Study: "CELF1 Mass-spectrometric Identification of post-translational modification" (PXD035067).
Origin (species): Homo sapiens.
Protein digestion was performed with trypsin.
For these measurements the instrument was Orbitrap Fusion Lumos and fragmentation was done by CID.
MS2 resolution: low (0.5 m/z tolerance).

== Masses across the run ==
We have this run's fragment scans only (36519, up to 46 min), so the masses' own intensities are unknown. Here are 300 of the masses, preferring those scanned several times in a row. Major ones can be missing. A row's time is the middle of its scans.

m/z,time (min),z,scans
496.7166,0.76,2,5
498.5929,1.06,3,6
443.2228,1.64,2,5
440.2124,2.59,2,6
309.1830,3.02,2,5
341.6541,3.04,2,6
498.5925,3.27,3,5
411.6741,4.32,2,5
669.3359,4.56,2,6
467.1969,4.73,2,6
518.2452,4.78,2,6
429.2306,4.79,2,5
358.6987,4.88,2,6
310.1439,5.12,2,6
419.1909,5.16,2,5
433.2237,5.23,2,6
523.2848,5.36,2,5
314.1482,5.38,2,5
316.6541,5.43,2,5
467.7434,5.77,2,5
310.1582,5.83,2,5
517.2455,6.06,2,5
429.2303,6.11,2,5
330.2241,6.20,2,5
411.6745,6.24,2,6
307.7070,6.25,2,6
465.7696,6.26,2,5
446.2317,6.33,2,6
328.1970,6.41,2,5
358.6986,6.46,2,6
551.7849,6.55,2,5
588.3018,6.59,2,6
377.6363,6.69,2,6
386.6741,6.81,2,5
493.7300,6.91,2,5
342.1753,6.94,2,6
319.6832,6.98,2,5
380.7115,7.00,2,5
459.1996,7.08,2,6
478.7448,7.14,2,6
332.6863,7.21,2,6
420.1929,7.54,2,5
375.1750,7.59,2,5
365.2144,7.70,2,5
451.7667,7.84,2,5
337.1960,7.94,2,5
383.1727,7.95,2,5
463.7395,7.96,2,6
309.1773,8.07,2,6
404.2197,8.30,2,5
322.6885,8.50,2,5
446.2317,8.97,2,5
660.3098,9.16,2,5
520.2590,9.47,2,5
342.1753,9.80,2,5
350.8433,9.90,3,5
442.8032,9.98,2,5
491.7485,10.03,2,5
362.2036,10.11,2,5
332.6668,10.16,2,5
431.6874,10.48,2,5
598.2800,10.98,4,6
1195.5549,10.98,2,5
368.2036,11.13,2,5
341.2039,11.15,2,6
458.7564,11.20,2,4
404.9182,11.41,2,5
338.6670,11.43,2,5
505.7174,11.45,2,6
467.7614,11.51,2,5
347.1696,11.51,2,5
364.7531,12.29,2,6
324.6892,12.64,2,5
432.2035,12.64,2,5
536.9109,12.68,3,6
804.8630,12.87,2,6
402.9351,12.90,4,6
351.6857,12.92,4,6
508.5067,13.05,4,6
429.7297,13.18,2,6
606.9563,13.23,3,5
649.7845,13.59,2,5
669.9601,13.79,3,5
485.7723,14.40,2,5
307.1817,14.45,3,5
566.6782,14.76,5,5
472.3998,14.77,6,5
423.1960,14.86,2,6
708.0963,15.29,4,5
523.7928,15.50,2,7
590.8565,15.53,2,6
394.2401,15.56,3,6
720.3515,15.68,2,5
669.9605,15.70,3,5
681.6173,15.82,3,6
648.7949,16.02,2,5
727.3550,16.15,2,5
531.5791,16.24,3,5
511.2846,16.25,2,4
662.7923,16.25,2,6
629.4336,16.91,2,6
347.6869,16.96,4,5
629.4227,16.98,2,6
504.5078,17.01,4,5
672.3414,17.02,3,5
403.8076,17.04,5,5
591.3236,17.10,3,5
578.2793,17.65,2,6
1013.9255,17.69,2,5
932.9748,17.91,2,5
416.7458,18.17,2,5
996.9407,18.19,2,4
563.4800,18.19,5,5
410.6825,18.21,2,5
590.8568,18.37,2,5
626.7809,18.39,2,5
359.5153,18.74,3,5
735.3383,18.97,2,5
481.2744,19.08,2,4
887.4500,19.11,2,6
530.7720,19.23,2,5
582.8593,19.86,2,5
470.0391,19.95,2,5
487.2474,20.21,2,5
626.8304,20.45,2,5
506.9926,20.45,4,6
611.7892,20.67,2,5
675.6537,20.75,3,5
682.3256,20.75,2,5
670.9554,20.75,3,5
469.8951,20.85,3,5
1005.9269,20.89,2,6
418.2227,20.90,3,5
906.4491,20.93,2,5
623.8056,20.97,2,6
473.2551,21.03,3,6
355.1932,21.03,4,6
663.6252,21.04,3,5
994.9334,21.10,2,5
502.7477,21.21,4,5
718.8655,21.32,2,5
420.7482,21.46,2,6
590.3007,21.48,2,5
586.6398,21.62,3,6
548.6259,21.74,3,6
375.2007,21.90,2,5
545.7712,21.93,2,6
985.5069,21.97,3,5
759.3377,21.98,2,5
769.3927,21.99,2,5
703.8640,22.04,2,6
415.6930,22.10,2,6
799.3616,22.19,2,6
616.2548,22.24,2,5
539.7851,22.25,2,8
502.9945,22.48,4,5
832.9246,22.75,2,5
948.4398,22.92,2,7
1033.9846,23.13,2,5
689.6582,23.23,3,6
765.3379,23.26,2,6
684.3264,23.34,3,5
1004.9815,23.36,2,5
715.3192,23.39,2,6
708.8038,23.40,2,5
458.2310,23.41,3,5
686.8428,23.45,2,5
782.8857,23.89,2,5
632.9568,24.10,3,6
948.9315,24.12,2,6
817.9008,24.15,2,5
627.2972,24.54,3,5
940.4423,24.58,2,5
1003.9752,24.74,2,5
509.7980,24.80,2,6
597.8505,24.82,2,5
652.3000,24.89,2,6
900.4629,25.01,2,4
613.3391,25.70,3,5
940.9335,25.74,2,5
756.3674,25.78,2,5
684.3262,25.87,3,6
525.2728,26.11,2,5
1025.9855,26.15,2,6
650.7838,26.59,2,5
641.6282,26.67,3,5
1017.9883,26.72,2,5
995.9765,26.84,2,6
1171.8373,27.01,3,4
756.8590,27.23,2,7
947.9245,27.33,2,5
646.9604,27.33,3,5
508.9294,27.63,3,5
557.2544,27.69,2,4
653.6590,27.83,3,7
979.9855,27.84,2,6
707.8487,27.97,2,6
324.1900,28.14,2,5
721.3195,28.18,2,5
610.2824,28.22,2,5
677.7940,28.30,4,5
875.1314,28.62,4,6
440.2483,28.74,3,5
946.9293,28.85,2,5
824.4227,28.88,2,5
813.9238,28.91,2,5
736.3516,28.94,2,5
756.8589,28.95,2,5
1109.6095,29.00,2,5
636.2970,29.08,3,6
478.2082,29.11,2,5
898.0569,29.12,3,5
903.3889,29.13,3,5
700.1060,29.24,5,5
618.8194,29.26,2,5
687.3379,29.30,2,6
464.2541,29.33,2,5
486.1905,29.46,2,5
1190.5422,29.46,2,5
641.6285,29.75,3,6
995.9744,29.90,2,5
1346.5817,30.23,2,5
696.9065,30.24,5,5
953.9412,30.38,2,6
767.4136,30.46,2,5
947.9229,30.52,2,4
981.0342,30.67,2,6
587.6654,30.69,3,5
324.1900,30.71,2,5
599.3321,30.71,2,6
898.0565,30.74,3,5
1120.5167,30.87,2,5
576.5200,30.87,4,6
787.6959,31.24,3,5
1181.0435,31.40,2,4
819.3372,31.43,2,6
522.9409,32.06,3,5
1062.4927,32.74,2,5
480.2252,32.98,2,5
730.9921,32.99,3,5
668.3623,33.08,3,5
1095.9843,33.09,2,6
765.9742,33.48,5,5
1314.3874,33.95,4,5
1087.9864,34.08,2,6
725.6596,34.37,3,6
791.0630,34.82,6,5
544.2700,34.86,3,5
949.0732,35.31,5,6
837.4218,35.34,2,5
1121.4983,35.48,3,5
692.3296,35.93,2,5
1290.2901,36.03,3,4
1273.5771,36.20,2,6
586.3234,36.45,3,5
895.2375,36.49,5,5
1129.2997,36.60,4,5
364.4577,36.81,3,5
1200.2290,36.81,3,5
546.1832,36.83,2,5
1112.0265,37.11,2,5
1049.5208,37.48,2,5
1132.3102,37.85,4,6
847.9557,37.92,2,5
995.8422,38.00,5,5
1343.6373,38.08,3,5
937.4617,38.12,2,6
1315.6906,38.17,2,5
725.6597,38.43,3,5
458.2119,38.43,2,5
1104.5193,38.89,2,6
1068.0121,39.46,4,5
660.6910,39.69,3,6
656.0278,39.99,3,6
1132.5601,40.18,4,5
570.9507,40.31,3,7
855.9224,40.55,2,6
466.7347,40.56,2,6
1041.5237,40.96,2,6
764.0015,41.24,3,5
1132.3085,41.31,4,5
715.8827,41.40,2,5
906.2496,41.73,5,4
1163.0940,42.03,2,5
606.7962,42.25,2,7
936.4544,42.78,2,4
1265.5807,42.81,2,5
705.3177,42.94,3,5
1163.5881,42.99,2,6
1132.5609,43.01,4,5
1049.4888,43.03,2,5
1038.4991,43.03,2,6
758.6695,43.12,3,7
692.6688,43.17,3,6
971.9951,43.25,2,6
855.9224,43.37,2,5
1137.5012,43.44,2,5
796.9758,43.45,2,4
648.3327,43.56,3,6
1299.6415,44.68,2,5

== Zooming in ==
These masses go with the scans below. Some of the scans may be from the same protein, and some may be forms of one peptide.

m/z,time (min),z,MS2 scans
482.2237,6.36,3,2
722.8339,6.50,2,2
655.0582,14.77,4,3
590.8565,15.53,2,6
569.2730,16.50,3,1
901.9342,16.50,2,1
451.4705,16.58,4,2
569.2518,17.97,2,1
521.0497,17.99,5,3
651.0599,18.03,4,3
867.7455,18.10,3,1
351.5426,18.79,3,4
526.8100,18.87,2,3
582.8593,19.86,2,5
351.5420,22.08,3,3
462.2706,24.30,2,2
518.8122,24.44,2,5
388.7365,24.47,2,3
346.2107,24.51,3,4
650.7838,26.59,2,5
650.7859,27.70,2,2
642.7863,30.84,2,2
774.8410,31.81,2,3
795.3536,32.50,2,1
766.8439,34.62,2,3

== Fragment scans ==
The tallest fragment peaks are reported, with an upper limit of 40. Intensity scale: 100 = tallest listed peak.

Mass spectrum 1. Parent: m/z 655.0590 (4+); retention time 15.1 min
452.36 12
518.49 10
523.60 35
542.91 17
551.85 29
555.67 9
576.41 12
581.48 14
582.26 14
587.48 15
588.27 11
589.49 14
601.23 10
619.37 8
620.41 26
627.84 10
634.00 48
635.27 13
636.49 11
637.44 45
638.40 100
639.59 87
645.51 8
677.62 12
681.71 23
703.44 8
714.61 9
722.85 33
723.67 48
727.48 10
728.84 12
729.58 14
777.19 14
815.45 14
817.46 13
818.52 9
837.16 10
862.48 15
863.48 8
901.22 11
Interpretation: PGMHHPIQM(ox)KPADSEKNNAVEDR 0.50; alternatively PGM(ox)HHPIQMKPADSEKNNAVEDR 0.45
Assigned peaks under the best match: 589.49 y5, 703.44 y6, 817.46 y7, 581.48 y10(2+), 722.85 y13(2+), 523.60 b9(2+), 587.48 b10(2+), 728.84 b13(2+), 837.16 b15(2+), 901.22 b16(2+)

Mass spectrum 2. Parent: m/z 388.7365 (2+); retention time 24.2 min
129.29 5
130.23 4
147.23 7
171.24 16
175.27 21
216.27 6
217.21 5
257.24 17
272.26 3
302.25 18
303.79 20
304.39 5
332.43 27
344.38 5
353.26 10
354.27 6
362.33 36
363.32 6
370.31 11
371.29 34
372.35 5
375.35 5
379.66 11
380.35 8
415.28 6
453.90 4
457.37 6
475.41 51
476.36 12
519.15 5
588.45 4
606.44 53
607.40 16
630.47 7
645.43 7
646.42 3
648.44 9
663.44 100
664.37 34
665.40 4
Interpretation: IGMISKK 0.99
Assigned peaks: 147.23 y1, 362.33 y3, 475.41 y4, 606.44 y5, 303.79 y5(2+), 663.44 y6, 332.43 y6(2+), 171.24 b2, 302.25 b3, 415.28 b4, 630.47 b6, 257.24 y2-H2O, 344.38 y3-H2O, 457.37 y4-H2O, 588.45 y5-H2O, 645.43 y6-H2O, 379.66 p-H2O(2+), 363.32 y3 iso1, 476.36 y4 iso1, 607.40 y5 iso1, 664.37 y6 iso1

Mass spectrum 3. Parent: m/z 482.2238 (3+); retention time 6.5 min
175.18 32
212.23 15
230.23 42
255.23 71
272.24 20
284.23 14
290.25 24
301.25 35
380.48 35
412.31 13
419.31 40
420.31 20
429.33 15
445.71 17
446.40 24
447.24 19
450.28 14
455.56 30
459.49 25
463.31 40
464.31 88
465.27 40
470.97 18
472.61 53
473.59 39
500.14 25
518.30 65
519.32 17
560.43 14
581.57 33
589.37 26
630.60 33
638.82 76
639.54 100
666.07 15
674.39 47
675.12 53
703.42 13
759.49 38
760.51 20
Interpretation: PADSEKNNAVEDR 0.99
Assigned peaks: 175.18 y1, 290.25 y2, 419.31 y3, 518.30 y4, 589.37 y5, 703.42 y6, 581.57 y10(2+), 638.82 y11(2+), 674.39 y12(2+), 450.28 y12(3+), 284.23 b3, 500.14 b5, 464.31 b9(2+), 272.24 y2-H2O, 519.32 y4 iso1

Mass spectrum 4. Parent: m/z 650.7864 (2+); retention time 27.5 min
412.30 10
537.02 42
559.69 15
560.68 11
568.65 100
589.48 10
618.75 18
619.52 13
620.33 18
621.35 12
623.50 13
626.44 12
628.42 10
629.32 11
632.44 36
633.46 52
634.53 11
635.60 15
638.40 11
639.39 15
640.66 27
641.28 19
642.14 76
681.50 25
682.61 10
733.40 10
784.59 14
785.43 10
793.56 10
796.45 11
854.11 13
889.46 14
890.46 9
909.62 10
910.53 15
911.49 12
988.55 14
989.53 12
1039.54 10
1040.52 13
Interpretation: C(cam)TENDIRVM(ox)F 0.99
Assigned peaks: 412.30 y3, 681.50 y5, 796.45 y6, 910.53 y7, 1039.54 y8, 620.33 b5, 733.40 b6, 889.46 b7, 988.55 b8, 568.65 b9(2+), 642.14 p-H2O(2+), 682.61 y5 iso1, 890.46 b7 iso1

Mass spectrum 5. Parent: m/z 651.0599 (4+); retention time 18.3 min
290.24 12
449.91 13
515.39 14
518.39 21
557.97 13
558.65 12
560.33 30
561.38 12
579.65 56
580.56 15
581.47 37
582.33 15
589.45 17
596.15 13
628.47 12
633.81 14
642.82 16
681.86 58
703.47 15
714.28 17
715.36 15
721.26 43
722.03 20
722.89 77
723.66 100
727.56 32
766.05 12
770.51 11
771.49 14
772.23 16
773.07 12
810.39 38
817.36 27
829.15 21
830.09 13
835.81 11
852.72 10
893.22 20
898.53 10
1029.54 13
Against scan 3, this peptide measures about 1156.56 Da heavier. The peaks in common include that scan's y2, y4, y5, y6 and y10(2+). Moved by the same mass, divided by the ion's charge: that scan's y12(3+) to 835.81 (y22(3+) here).
Interpretation: PGMHHPIQMKPADSEKNNAVEDR 0.99
Assigned peaks: 290.24 y2, 518.39 y4, 589.45 y5, 703.47 y6, 817.36 y7, 581.47 y10(2+), 722.89 y13(2+), 852.72 y15(2+), 835.81 y22(3+), 560.33 b5, 770.51 b7, 898.53 b8, 1029.54 b9, 515.39 b9(2+), 579.65 b10(2+), 721.26 b13(2+), 829.15 b15(2+), 893.22 b16(2+), 561.38 b5 iso1

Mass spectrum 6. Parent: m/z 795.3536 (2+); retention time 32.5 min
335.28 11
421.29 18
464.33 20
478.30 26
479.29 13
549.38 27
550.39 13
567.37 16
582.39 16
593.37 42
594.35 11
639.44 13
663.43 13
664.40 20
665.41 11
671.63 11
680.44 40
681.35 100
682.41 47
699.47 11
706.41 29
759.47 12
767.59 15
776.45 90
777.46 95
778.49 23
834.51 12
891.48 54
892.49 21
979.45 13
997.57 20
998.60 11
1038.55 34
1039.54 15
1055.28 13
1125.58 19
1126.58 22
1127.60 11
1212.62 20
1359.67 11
Interpretation: VMFSSFGQIEEC(cam)R 0.99
Assigned peaks: 335.28 y2, 464.33 y3, 593.37 y4, 706.41 y5, 834.51 y6, 891.48 y7, 1038.55 y8, 1125.58 y9, 1212.62 y10, 1359.67 y11, 680.44 y11(2+), 699.47 b6, 997.57 b9, 1126.58 b10, 681.35 b6-H2O, 979.45 b9-H2O, 594.35 y4 iso1, 682.41 b6-H2O iso1, 892.49 y7 iso1, 998.60 b9 iso1, 1039.54 y8 iso1, 1127.60 b10 iso1

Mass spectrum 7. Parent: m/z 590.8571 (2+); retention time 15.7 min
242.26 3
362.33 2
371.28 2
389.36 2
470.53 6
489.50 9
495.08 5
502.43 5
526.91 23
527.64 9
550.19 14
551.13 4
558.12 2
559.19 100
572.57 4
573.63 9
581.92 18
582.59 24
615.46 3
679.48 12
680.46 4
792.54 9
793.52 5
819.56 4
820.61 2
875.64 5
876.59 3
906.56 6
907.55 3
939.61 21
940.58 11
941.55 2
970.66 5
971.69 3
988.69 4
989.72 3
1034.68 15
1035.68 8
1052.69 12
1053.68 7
Against scan 2, the neutral mass is about 404.24 Da heavier. The peaks in common include scan 2's y3. Moved by the same mass: that scan's b4 to 819.56 (b7 here), b6 to 1034.68 (b9 here).
Interpretation: KLFIGM(ox)ISKK 0.99
Assigned peaks: 362.33 y3, 679.48 y6, 792.54 y7, 939.61 y8, 470.53 y8(2+), 1052.69 y9, 526.91 y9(2+), 242.26 b2, 389.36 b3, 502.43 b4, 559.19 b5, 819.56 b7, 906.56 b8, 1034.68 b9, 371.28 b3-H2O, 581.92 p-H2O(2+), 680.46 y6 iso1, 793.52 y7 iso1, 820.61 b7 iso1, 907.55 b8 iso1, 940.58 y8 iso1, 1053.68 y9 iso1

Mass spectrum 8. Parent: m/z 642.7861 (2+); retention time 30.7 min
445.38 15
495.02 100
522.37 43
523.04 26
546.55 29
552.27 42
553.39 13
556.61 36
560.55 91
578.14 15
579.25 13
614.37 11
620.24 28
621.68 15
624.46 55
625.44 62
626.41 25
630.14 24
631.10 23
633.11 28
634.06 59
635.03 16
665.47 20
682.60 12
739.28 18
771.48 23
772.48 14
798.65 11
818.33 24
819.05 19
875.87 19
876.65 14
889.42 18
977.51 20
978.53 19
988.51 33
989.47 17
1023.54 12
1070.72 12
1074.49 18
Relative to scan 4, this peptide measures about 16.00 Da lighter. Shared peaks include that scan's b5, b7 and b8. Shifted by that mass, divided by the ion's charge: scan 4's b9(2+) to 560.55, y5 to 665.47, y8 to 1023.54.
Interpretation: C(cam)TENDIRVMF 0.98
Assigned peaks: 552.27 y4, 665.47 y5, 1023.54 y8, 620.24 b5, 889.42 b7, 988.51 b8, 495.02 b8(2+), 560.55 b9(2+), 634.06 p-H2O(2+), 553.39 y4 iso1, 989.47 b8 iso1

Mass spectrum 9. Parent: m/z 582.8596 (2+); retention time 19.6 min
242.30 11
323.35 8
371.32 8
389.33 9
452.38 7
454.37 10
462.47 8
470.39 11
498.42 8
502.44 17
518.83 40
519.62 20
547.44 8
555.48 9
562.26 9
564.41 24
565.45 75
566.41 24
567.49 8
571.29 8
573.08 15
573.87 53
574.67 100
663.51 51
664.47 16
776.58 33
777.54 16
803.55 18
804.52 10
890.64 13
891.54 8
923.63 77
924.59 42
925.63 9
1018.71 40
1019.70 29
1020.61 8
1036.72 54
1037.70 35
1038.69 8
Compared with scan 7, this peptide measures about 15.99 Da lighter. Shared peaks include that scan's b2, b3 and b4. Moved by the same mass: that scan's b7 to 803.55, b8 to 890.64, b9 to 1018.71, y6 to 663.51, y7 to 776.58.
Interpretation: KLFIGMISKK 0.99
Assigned peaks: 663.51 y6, 776.58 y7, 923.63 y8, 462.47 y8(2+), 1036.72 y9, 518.83 y9(2+), 242.30 b2, 389.33 b3, 502.44 b4, 803.55 b7, 890.64 b8, 1018.71 b9, 323.35 y6-H2O(2+), 371.32 b3-H2O, 573.87 p-H2O(2+), 664.47 y6 iso1, 777.54 y7 iso1, 804.52 b7 iso1, 891.54 b8 iso1, 924.59 y8 iso1, 1037.70 y9 iso1

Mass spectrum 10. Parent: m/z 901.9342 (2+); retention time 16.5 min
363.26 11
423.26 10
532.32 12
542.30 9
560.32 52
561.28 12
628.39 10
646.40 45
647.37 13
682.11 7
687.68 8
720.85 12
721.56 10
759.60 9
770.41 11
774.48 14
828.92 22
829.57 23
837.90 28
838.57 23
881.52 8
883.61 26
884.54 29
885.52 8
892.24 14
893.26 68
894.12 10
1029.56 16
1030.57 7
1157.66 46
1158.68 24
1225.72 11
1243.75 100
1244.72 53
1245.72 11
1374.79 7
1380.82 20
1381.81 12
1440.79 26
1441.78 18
Compared with scan 5, the neutral mass is about 798.36 Da lighter. Shared peaks include scan 5's b5, b7 and b9.
Interpretation: PGMHHPIQMKPADSEK 0.99
Assigned peaks: 363.26 y3, 646.40 y6, 774.48 y7, 1243.75 y11, 1380.82 y12, 759.60 y13(2+), 423.26 b4, 560.32 b5, 770.41 b7, 1029.56 b9, 1157.66 b10, 1440.79 b13, 628.39 y6-H2O, 1225.72 y11-H2O, 682.11 y12-H2O(2+), 542.30 b5-H2O, 881.52 b8-NH3, 532.32 a5 or y5-NH3, 893.26 p-H2O(2+), 561.28 b5 iso1, 647.37 y6 iso1, 1030.57 b9 iso1, 1158.68 b10 iso1, 1244.72 y11 iso1, 1381.81 y12 iso1, 1441.78 b13 iso1

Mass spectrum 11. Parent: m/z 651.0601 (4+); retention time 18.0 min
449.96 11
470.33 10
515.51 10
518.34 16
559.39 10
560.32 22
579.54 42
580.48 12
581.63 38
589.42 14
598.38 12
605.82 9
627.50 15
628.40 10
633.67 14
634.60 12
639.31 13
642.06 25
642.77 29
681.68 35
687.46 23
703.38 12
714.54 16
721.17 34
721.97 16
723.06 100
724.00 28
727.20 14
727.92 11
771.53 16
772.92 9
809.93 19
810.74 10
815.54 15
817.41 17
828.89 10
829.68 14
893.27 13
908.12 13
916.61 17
Same precursor as scan 5 and at about the same time. The peaks in common include scan 5's b15(2+), b16(2+), y4, y5, y6, y7, y10(2+) and y13(2+).
Interpretation: PGMHHPIQMKPADSEKNNAVEDR 0.99
Assigned peaks: 518.34 y4, 589.42 y5, 703.38 y6, 817.41 y7, 581.63 y10(2+), 723.06 y13(2+), 916.61 y16(2+), 681.68 y18(3+), 560.32 b5, 515.51 b9(2+), 579.54 b10(2+), 721.17 b13(2+), 828.89 b15(2+), 893.27 b16(2+), 449.96 b8(2+) or y12(3+)

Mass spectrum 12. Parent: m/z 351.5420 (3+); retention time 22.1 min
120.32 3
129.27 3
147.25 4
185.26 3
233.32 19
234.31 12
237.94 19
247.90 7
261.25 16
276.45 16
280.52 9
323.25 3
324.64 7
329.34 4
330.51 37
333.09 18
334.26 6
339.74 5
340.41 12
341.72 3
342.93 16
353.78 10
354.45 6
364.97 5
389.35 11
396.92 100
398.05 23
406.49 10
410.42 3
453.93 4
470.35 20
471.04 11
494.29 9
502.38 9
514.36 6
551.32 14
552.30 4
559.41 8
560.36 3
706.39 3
Against scan 7, the neutral mass is about 128.10 Da lighter. Shared peaks include scan 7's b3, b4 and b5. Shifted by that mass, divided by the ion's charge: that scan's y6 to 551.32 (y5 here), y8(2+) to 406.49 (y7(2+) here).
Interpretation: KLFIGM(ox)ISK 0.99
Assigned peaks: 147.25 y1, 494.29 y4, 247.90 y4(2+), 551.32 y5, 276.45 y5(2+), 333.09 y6(2+), 406.49 y7(2+), 389.35 b3, 502.38 b4, 559.41 b5, 280.52 b5(2+), 706.39 b6, 353.78 b6(2+), 410.42 b7(2+), 329.34 y3-H2O, 552.30 y5 iso1, 560.36 b5 iso1

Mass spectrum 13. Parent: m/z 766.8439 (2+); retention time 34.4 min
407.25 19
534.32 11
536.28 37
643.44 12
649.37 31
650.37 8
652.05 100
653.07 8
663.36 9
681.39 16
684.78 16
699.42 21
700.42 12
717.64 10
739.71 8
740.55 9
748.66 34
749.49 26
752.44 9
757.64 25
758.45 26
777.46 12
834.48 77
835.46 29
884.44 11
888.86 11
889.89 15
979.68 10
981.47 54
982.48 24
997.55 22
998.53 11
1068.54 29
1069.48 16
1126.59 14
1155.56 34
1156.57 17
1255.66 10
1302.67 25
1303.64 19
Relative to scan 6, this peptide measures about 57.02 Da lighter. Shared peaks include scan 6's b6, b9 and b10. Shifted by that mass: that scan's y3 to 407.25, y4 to 536.28, y5 to 649.37, y6 to 777.46, y7 to 834.48.
Interpretation: VMFSSFGQIEECR 0.99
Assigned peaks: 407.25 y3, 536.28 y4, 649.37 y5, 777.46 y6, 834.48 y7, 981.47 y8, 1068.54 y9, 1155.56 y10, 1302.67 y11, 652.05 y11(2+), 717.64 y12(2+), 699.42 b6, 884.44 b8, 997.55 b9, 1126.59 b10, 1255.66 b11, 534.32 b5-H2O, 681.39 b6-H2O, 650.37 y5 iso1, 700.42 b6 iso1, 835.46 y7 iso1, 982.48 y8 iso1, 998.53 b9 iso1, 1069.48 y9 iso1, 1156.57 y10 iso1, 1303.64 y11 iso1

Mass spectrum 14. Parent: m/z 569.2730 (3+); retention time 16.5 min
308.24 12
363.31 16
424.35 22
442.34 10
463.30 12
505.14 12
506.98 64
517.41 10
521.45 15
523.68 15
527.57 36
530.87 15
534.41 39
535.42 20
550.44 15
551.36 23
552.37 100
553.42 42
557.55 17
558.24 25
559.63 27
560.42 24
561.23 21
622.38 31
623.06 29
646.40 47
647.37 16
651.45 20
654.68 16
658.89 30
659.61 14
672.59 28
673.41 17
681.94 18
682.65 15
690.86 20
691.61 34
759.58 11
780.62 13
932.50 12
Relative to scan 10, this peptide measures about 97.06 Da lighter. Recurring here: that scan's y3, y6 and y13(2+). Shifted by that mass: that scan's b5 to 463.30 (b4 here), b9 to 932.50 (b8 here).
Interpretation: GMHHPIQMKPADSEK 0.99
Assigned peaks: 363.31 y3, 646.40 y6, 517.41 y9(2+), 622.38 y11(2+), 690.86 y12(2+), 759.58 y13(2+), 506.98 y13(3+), 463.30 b4, 932.50 b8, 530.87 b9(2+), 672.59 b12(2+), 780.62 b14(2+), 308.24 b3-H2O, 647.37 y6 iso1

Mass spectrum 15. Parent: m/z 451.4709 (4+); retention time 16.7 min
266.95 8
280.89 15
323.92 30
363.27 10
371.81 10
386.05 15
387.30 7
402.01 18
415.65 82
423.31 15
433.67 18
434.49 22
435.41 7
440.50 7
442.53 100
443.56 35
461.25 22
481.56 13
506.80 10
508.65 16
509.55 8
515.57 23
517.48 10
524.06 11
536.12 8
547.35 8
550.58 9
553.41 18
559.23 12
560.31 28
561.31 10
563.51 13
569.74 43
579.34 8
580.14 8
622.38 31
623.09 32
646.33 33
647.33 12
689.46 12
Same neutral mass as scan 10, in a different charge state and at about the same time. Recurring here: that scan's b4, b5, y3 and y6.
Interpretation: PGMHHPIQMKPADSEK 0.99
Assigned peaks: 363.27 y3, 646.33 y6, 323.92 y6(2+), 517.48 y9(2+), 622.38 y11(2+), 415.65 y11(3+), 569.74 y15(3+), 423.31 b4, 560.31 b5, 280.89 b5(2+), 515.57 b9(2+), 579.34 b10(2+), 461.25 y4-NH3 or y12(3+), 561.31 b5 iso1, 647.33 y6 iso1

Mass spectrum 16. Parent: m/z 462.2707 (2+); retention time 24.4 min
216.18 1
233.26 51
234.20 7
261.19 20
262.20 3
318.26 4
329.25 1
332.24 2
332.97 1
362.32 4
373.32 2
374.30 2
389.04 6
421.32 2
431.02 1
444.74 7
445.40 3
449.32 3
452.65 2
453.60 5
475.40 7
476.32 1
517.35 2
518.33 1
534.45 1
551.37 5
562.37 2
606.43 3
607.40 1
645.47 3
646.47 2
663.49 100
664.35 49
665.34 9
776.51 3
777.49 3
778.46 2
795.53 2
Relative to scan 2, the neutral mass is about 147.07 Da heavier. Shared peaks include scan 2's y3, y4, y5, y6 and y6(2+). Shifted by that mass: scan 2's b2 to 318.26 (b3 here), b3 to 449.32 (b4 here), b4 to 562.37 (b5 here), b6 to 777.49 (b7 here).
Interpretation: FIGMISKK 0.99
Assigned peaks: 362.32 y3, 475.40 y4, 606.43 y5, 663.49 y6, 332.24 y6(2+), 776.51 y7, 261.19 b2, 318.26 b3, 449.32 b4, 562.37 b5, 777.49 b7, 645.47 y6-H2O, 233.26 a2, 476.32 y4 iso1, 607.40 y5 iso1, 664.35 y6 iso1, 778.46 b7 iso1

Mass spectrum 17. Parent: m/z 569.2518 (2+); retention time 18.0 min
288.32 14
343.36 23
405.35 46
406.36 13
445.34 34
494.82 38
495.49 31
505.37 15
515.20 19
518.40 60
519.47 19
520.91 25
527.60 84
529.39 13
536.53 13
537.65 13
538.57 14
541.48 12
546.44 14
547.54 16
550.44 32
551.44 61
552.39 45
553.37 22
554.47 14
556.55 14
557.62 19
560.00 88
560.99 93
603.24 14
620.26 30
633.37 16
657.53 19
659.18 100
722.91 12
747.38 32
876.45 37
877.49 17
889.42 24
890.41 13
Compared with scan 8, the neutral mass is about 147.07 Da lighter. Recurring here: scan 8's b5, b7 and b8(2+). Moved by the same mass: scan 8's y4 to 405.35 (y3 here), y5 to 518.40 (y4 here), y8 to 876.45 (y7 here).
Interpretation: C(cam)TENDIRVM 0.99
Assigned peaks: 405.35 y3, 518.40 y4, 633.37 y5, 747.38 y6, 876.45 y7, 620.26 b5, 889.42 b7, 445.34 b7(2+), 494.82 b8(2+), 603.24 b5-NH3, 560.00 p-H2O(2+), 406.36 y3 iso1, 519.47 y4 iso1, 877.49 y7 iso1, 890.41 b7 iso1

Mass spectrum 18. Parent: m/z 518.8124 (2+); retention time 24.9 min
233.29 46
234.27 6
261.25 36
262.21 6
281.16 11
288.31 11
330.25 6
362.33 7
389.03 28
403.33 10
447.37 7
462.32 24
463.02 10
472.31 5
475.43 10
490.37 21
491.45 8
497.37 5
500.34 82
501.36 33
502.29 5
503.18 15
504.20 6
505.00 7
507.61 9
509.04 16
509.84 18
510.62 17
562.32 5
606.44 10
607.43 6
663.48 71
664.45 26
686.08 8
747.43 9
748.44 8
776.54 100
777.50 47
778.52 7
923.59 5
Relative to scan 16, this peptide measures about 113.08 Da heavier. The peaks in common include that scan's y3, y4, y5, y6 and y7. Moved by the same mass, divided by the ion's charge: scan 16's b4 to 562.32 (b5 here), y6(2+) to 389.03 (y7(2+) here).
Interpretation: LFIGMISKK 0.99
Assigned peaks: 362.33 y3, 475.43 y4, 606.44 y5, 663.48 y6, 776.54 y7, 389.03 y7(2+), 923.59 y8, 462.32 y8(2+), 261.25 b2, 562.32 b5, 233.29 a2, 403.33 a4, 509.84 p-H2O(2+), 664.45 y6 iso1, 777.50 y7 iso1

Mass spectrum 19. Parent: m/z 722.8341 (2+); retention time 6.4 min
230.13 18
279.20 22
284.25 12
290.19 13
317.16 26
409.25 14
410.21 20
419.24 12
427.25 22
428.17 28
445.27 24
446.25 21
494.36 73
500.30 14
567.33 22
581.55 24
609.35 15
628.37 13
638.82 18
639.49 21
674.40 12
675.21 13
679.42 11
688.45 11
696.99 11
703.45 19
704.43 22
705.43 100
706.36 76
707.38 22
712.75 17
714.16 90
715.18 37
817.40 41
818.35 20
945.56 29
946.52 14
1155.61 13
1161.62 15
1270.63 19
The same neutral mass as scan 3, at another charge and at about the same time. The peaks in common include scan 3's b3, b5, y2, y3, y6, y10(2+), y11(2+) and y12(2+).
Interpretation: PADSEKNNAVEDR 0.99
Assigned peaks: 290.19 y2, 419.24 y3, 703.45 y6, 817.40 y7, 409.25 y7(2+), 945.56 y8, 1161.62 y10, 581.55 y10(2+), 638.82 y11(2+), 674.40 y12(2+), 284.25 b3, 500.30 b5, 628.37 b6, 1155.61 b11, 1270.63 b12, 714.16 p-H2O(2+), 818.35 y7 iso1, 946.52 y8 iso1

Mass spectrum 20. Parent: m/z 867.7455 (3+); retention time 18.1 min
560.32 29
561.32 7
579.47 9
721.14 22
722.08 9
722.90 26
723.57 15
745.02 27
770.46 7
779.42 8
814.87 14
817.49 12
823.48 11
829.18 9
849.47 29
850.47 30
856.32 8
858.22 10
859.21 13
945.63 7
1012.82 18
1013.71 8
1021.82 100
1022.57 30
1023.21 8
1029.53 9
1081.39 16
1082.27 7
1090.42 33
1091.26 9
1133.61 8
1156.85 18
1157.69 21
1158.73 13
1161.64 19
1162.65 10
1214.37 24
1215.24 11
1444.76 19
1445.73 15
The same neutral mass as scan 11, at another charge and at about the same time. The peaks in common include that scan's b5, b10(2+), b13(2+), b15(2+), y7 and y13(2+).
Interpretation: PGMHHPIQMKPADSEKNNAVEDR 0.99
Assigned peaks: 817.49 y7, 945.63 y8, 1161.64 y10, 1444.76 y13, 722.90 y13(2+), 1021.82 y18(2+), 1090.42 y19(2+), 560.32 b5, 770.46 b7, 1029.53 b9, 1157.69 b10, 579.47 b10(2+), 721.14 b13(2+), 829.18 b15(2+), 1156.85 b21(2+), 1214.37 b22(2+), 1012.82 y18-H2O(2+), 561.32 b5 iso1, 1162.65 y10 iso1, 1445.73 y13 iso1

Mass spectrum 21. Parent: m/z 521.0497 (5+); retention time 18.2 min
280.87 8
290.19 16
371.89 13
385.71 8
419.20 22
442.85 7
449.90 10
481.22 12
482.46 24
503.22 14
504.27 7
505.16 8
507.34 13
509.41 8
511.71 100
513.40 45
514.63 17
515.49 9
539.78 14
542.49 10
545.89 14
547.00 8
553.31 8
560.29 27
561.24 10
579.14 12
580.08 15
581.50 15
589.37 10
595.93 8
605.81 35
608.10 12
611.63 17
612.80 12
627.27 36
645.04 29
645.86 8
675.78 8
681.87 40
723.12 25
The same neutral mass as scan 11, in a different charge state and at about the same time. The peaks in common include scan 11's b5, y5, y10(2+) and y13(2+).
Interpretation: PGMHHPIQMKPADSEKNNAVEDR 0.99
Assigned peaks: 290.19 y2, 419.20 y3, 589.37 y5, 581.50 y10(2+), 723.12 y13(2+), 482.46 y13(3+), 560.29 b5, 280.87 b5(2+), 385.71 b7(2+), 442.85 b12(3+), 595.93 b16(3+), 449.90 b8(2+) or y12(3+), 561.24 b5 iso1

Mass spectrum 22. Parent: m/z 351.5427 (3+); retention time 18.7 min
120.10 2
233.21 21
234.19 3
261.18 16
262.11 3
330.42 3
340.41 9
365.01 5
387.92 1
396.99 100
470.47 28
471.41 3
Against scan 18, the neutral mass is about 16.00 Da heavier. Recurring here: scan 18's b2. Moved by the same mass, divided by the ion's charge: that scan's y7(2+) to 396.99, y8(2+) to 470.47.
Interpretation: LFIGM(ox)ISKK 0.90
Assigned peaks: 340.41 y6(2+), 396.99 y7(2+), 470.47 y8(2+), 261.18 b2, 233.21 a2, 120.10 F immonium

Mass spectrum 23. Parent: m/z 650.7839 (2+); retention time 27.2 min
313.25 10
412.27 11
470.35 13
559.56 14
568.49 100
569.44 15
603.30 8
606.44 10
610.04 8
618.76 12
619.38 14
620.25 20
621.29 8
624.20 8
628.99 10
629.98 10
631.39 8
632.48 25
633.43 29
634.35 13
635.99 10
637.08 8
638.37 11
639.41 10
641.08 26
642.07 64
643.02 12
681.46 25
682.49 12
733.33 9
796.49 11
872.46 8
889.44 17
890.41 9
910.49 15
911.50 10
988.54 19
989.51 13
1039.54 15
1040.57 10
Same precursor as scan 4 and at about the same time. Shared peaks include scan 4's b6, b7, b8, y3, y5, y6, y7 and y8.
Interpretation: C(cam)TENDIRVM(ox)F 0.99
Assigned peaks: 313.25 y2, 412.27 y3, 681.46 y5, 796.49 y6, 910.49 y7, 1039.54 y8, 620.25 b5, 733.33 b6, 889.44 b7, 988.54 b8, 603.30 b5-NH3, 872.46 b7-NH3, 568.49 y4 or b9(2+), 642.07 p-H2O(2+), 621.29 b5 iso1, 682.49 y5 iso1, 890.41 b7 iso1, 911.50 y7 iso1, 989.51 b8 iso1, 1040.57 y8 iso1

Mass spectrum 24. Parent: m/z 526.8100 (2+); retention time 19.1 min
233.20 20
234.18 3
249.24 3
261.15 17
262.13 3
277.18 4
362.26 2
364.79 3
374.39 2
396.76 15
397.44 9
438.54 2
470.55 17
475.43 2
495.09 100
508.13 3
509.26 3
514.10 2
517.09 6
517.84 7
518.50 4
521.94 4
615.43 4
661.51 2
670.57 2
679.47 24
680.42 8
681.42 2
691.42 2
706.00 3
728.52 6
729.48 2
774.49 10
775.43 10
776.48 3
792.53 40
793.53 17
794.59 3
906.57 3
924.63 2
Same neutral mass as scan 22, at another charge and at about the same time. Shared peaks include scan 22's b2, y7(2+) and y8(2+).
Interpretation: LFIGM(ox)ISKK 0.99
Assigned peaks: 362.26 y3, 679.47 y6, 792.53 y7, 396.76 y7(2+), 470.55 y8(2+), 261.15 b2, 374.39 b3, 691.42 b6, 906.57 b8, 774.49 y7-H2O, 775.43 y7-NH3, 233.20 a2, 517.84 p-H2O(2+), 680.42 y6 iso1, 776.48 y7-NH3 iso1, 793.53 y7 iso1

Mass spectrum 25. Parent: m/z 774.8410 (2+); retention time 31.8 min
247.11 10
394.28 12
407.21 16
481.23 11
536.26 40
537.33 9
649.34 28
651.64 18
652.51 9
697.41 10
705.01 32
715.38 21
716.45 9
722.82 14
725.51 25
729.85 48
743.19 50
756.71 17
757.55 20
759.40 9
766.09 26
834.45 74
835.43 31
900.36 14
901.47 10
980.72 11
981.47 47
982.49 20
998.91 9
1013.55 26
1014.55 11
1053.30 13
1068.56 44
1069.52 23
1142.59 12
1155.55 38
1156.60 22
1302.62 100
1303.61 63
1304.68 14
Compared with scan 13, the neutral mass is about 15.99 Da heavier. Recurring here: scan 13's y3, y4, y5, y7, y8, y9, y10 and y11. Shifted by that mass, divided by the ion's charge: that scan's b6 to 715.38, b8 to 900.36, b9 to 1013.55, b10 to 1142.59, y12(2+) to 725.51.
Interpretation: VM(ox)FSSFGQIEECR 0.99
Assigned peaks: 407.21 y3, 536.26 y4, 649.34 y5, 834.45 y7, 981.47 y8, 1068.56 y9, 1155.55 y10, 1302.62 y11, 725.51 y12(2+), 247.11 b2, 394.28 b3, 481.23 b4, 715.38 b6, 900.36 b8, 1013.55 b9, 1142.59 b10, 759.40 y6-H2O, 697.41 b6-H2O, 766.09 p-H2O(2+), 537.33 y4 iso1, 716.45 b6 iso1, 835.43 y7 iso1, 901.47 b8 iso1, 982.49 y8 iso1, 1014.55 b9 iso1, 1069.52 y9 iso1, 1156.60 y10 iso1, 1303.61 y11 iso1

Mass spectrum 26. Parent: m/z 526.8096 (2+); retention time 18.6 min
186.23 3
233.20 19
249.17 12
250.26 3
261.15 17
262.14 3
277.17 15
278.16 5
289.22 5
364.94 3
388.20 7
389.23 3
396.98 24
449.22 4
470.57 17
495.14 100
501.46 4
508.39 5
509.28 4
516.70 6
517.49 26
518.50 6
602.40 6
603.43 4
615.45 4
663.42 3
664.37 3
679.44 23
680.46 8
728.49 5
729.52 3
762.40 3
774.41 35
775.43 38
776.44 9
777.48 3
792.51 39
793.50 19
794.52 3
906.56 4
Same precursor as scan 24. The peaks in common include that scan's b2, b8, y6, y7, y7(2+) and y8(2+).
Interpretation: LFIGM(ox)ISKK 0.95
Assigned peaks: 679.44 y6, 792.51 y7, 396.98 y7(2+), 470.57 y8(2+), 261.15 b2, 906.56 b8, 775.43 y7-NH3, 233.20 a2, 663.42 a6, 680.46 y6 iso1, 776.44 y7-NH3 iso1, 793.50 y7 iso1

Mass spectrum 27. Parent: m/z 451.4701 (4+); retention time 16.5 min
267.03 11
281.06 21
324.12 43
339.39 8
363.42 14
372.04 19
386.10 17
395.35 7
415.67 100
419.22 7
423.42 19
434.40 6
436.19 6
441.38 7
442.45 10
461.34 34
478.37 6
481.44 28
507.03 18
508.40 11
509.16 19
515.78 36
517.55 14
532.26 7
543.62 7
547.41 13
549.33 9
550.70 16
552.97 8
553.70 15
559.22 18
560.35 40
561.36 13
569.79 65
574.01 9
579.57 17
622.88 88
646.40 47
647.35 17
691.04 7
Same neutral mass as scan 10, in a different charge state and at about the same time. The peaks in common include scan 10's b4, b5, y3 and y6.
Interpretation: PGMHHPIQMKPADSEK 0.99
Assigned peaks: 363.42 y3, 478.37 y4, 549.33 y5, 646.40 y6, 324.12 y6(2+), 517.55 y9(2+), 574.01 y10(2+), 415.67 y11(3+), 691.04 y12(2+), 550.70 y14(3+), 423.42 b4, 560.35 b5, 281.06 b5(2+), 386.10 b7(2+), 579.57 b10(2+), 395.35 a4, 461.34 y12(3+) or y4-NH3, 561.36 b5 iso1, 647.35 y6 iso1

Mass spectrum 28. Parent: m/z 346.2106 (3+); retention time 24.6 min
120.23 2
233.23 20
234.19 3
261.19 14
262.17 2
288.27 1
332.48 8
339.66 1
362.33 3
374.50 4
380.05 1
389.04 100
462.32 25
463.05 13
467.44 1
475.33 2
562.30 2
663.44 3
Same neutral mass as scan 18, in a different charge state and at about the same time. The peaks in common include scan 18's b2, b5, y3, y4, y6, y7(2+) and y8(2+).
Interpretation: LFIGMISKK 0.99
Assigned peaks: 362.33 y3, 475.33 y4, 663.44 y6, 332.48 y6(2+), 389.04 y7(2+), 462.32 y8(2+), 261.19 b2, 562.30 b5, 233.23 a2, 120.23 F immonium

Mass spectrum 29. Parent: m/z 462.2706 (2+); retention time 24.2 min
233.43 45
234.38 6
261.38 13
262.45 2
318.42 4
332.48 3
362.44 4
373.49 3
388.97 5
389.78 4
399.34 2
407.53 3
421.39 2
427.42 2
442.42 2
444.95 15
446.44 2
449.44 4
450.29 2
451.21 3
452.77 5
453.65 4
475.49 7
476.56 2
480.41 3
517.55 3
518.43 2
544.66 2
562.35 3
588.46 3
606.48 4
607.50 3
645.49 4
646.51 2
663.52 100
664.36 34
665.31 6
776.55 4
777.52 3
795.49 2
The same precursor as scan 16 and at about the same time. The peaks in common include that scan's b4, b5, y3, y4, y5, y6, y6(2+) and y7.
Interpretation: FIGMISKK 0.99
Assigned peaks: 362.44 y3, 475.49 y4, 606.48 y5, 663.52 y6, 332.48 y6(2+), 776.55 y7, 261.38 b2, 318.42 b3, 449.44 b4, 562.35 b5, 588.46 y5-H2O, 645.49 y6-H2O, 233.43 a2, 476.56 y4 iso1, 664.36 y6 iso1

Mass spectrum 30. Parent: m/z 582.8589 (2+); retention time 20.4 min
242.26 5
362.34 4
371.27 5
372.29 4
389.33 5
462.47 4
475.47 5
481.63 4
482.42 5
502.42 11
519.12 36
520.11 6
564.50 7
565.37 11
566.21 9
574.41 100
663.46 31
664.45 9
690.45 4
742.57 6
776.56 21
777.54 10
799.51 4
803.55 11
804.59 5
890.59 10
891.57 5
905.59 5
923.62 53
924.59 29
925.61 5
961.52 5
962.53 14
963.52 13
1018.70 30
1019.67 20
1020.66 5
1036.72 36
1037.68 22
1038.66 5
The same precursor as scan 9. Recurring here: that scan's b8, b9, y6, y7, y8, y8(2+), y9 and y9(2+).
Interpretation: KLFIGMISKK 0.99
Assigned peaks: 362.34 y3, 475.47 y4, 663.46 y6, 776.56 y7, 923.62 y8, 462.47 y8(2+), 1036.72 y9, 519.12 y9(2+), 242.26 b2, 389.33 b3, 502.42 b4, 690.45 b6, 803.55 b7, 890.59 b8, 1018.70 b9, 905.59 y8-H2O, 371.27 b3-H2O, 664.45 y6 iso1, 777.54 y7 iso1, 804.59 b7 iso1, 891.57 b8 iso1, 924.59 y8 iso1, 1037.68 y9 iso1

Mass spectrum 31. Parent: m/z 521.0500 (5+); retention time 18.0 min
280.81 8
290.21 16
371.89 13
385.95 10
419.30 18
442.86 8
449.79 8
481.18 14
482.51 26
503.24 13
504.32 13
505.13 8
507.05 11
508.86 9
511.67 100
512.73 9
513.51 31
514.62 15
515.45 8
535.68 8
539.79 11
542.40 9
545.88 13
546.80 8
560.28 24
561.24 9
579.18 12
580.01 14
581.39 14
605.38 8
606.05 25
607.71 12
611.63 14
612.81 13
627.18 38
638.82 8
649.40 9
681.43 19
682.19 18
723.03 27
The same precursor as scan 21 and at about the same time. Recurring here: that scan's b5, b5(2+), b7(2+), b12(3+), y2, y3 and y13(2+).
Interpretation: PGMHHPIQMKPADSEKNNAVEDR 0.90
Assigned peaks: 290.21 y2, 419.30 y3, 638.82 y11(2+), 723.03 y13(2+), 560.28 b5, 280.81 b5(2+), 385.95 b7(2+), 449.79 b8(2+), 442.86 b12(3+), 561.24 b5 iso1

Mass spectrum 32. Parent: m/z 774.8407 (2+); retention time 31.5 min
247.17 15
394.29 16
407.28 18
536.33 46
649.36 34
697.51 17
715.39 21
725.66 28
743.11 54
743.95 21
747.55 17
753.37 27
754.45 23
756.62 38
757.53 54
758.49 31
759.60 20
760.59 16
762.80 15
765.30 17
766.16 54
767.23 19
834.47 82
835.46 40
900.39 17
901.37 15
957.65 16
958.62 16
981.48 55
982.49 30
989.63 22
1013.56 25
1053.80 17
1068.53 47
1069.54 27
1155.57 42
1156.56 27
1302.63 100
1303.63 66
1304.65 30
The same precursor as scan 25 and at about the same time. Recurring here: scan 25's y4, y5, y7, y8, y9, y10, y11 and y12(2+).
Interpretation: VM(ox)FSSFGQIEECR 0.99
Assigned peaks: 407.28 y3, 536.33 y4, 649.36 y5, 834.47 y7, 981.48 y8, 1068.53 y9, 1155.57 y10, 1302.63 y11, 725.66 y12(2+), 247.17 b2, 394.29 b3, 715.39 b6, 900.39 b8, 1013.56 b9, 766.16 p-H2O(2+), 835.46 y7 iso1, 982.49 y8 iso1, 1069.54 y9 iso1, 1156.56 y10 iso1, 1303.63 y11 iso1

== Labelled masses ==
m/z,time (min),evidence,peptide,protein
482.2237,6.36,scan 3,PADSEKNNAVEDR,CELF1
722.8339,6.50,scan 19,PADSEKNNAVEDR,CELF1
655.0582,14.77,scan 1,PGMHHPIQM(ox)KPADSEKNNAVEDR (site uncertain),CELF1
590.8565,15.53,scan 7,KLFIGM(ox)ISKK,CELF1
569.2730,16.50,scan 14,GMHHPIQMKPADSEK,CELF1 (or a close relative)
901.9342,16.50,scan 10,PGMHHPIQMKPADSEK,CELF1 (or a close relative)
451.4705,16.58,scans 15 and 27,PGMHHPIQMKPADSEK,CELF1 (or a close relative)
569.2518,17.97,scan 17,C(cam)TENDIRVM,CELF1
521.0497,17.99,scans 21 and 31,PGMHHPIQMKPADSEKNNAVEDR,CELF1
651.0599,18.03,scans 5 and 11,PGMHHPIQMKPADSEKNNAVEDR,CELF1
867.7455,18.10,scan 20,PGMHHPIQMKPADSEKNNAVEDR,CELF1
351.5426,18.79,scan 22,LFIGM(ox)ISKK,CELF1
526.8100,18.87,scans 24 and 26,LFIGM(ox)ISKK,CELF1
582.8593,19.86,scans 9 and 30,KLFIGMISKK,CELF1
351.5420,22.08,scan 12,KLFIGM(ox)ISK,CELF1
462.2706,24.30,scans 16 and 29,FIGMISKK,CELF1
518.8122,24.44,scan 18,LFIGMISKK,CELF1
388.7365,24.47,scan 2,IGMISKK,CELF1
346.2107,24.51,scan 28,LFIGMISKK,CELF1
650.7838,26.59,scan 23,C(cam)TENDIRVM(ox)F,CELF1
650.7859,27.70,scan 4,C(cam)TENDIRVM(ox)F,CELF1
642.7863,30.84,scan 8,C(cam)TENDIRVMF,CELF1
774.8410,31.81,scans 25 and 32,VM(ox)FSSFGQIEECR,CELF1
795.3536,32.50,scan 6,VMFSSFGQIEEC(cam)R,CELF1
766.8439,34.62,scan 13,VMFSSFGQIEECR,CELF1

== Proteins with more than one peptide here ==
- Scans 1, 2, 3, 4, 5, 6, 7, 8, 9, 10, 11, 12, 13, 14, 15, 16, 17, 18, 19, 20, 21, 22, 23, 24, 25, 26, 27, 28, 29, 30, 31 and 32: 12 peptides of CUGBP Elav-like family member 1 (CELF1, Q92879). These scans cover residues 86-138 of its 486 residues. 2 of the peptides could also come from a close relative.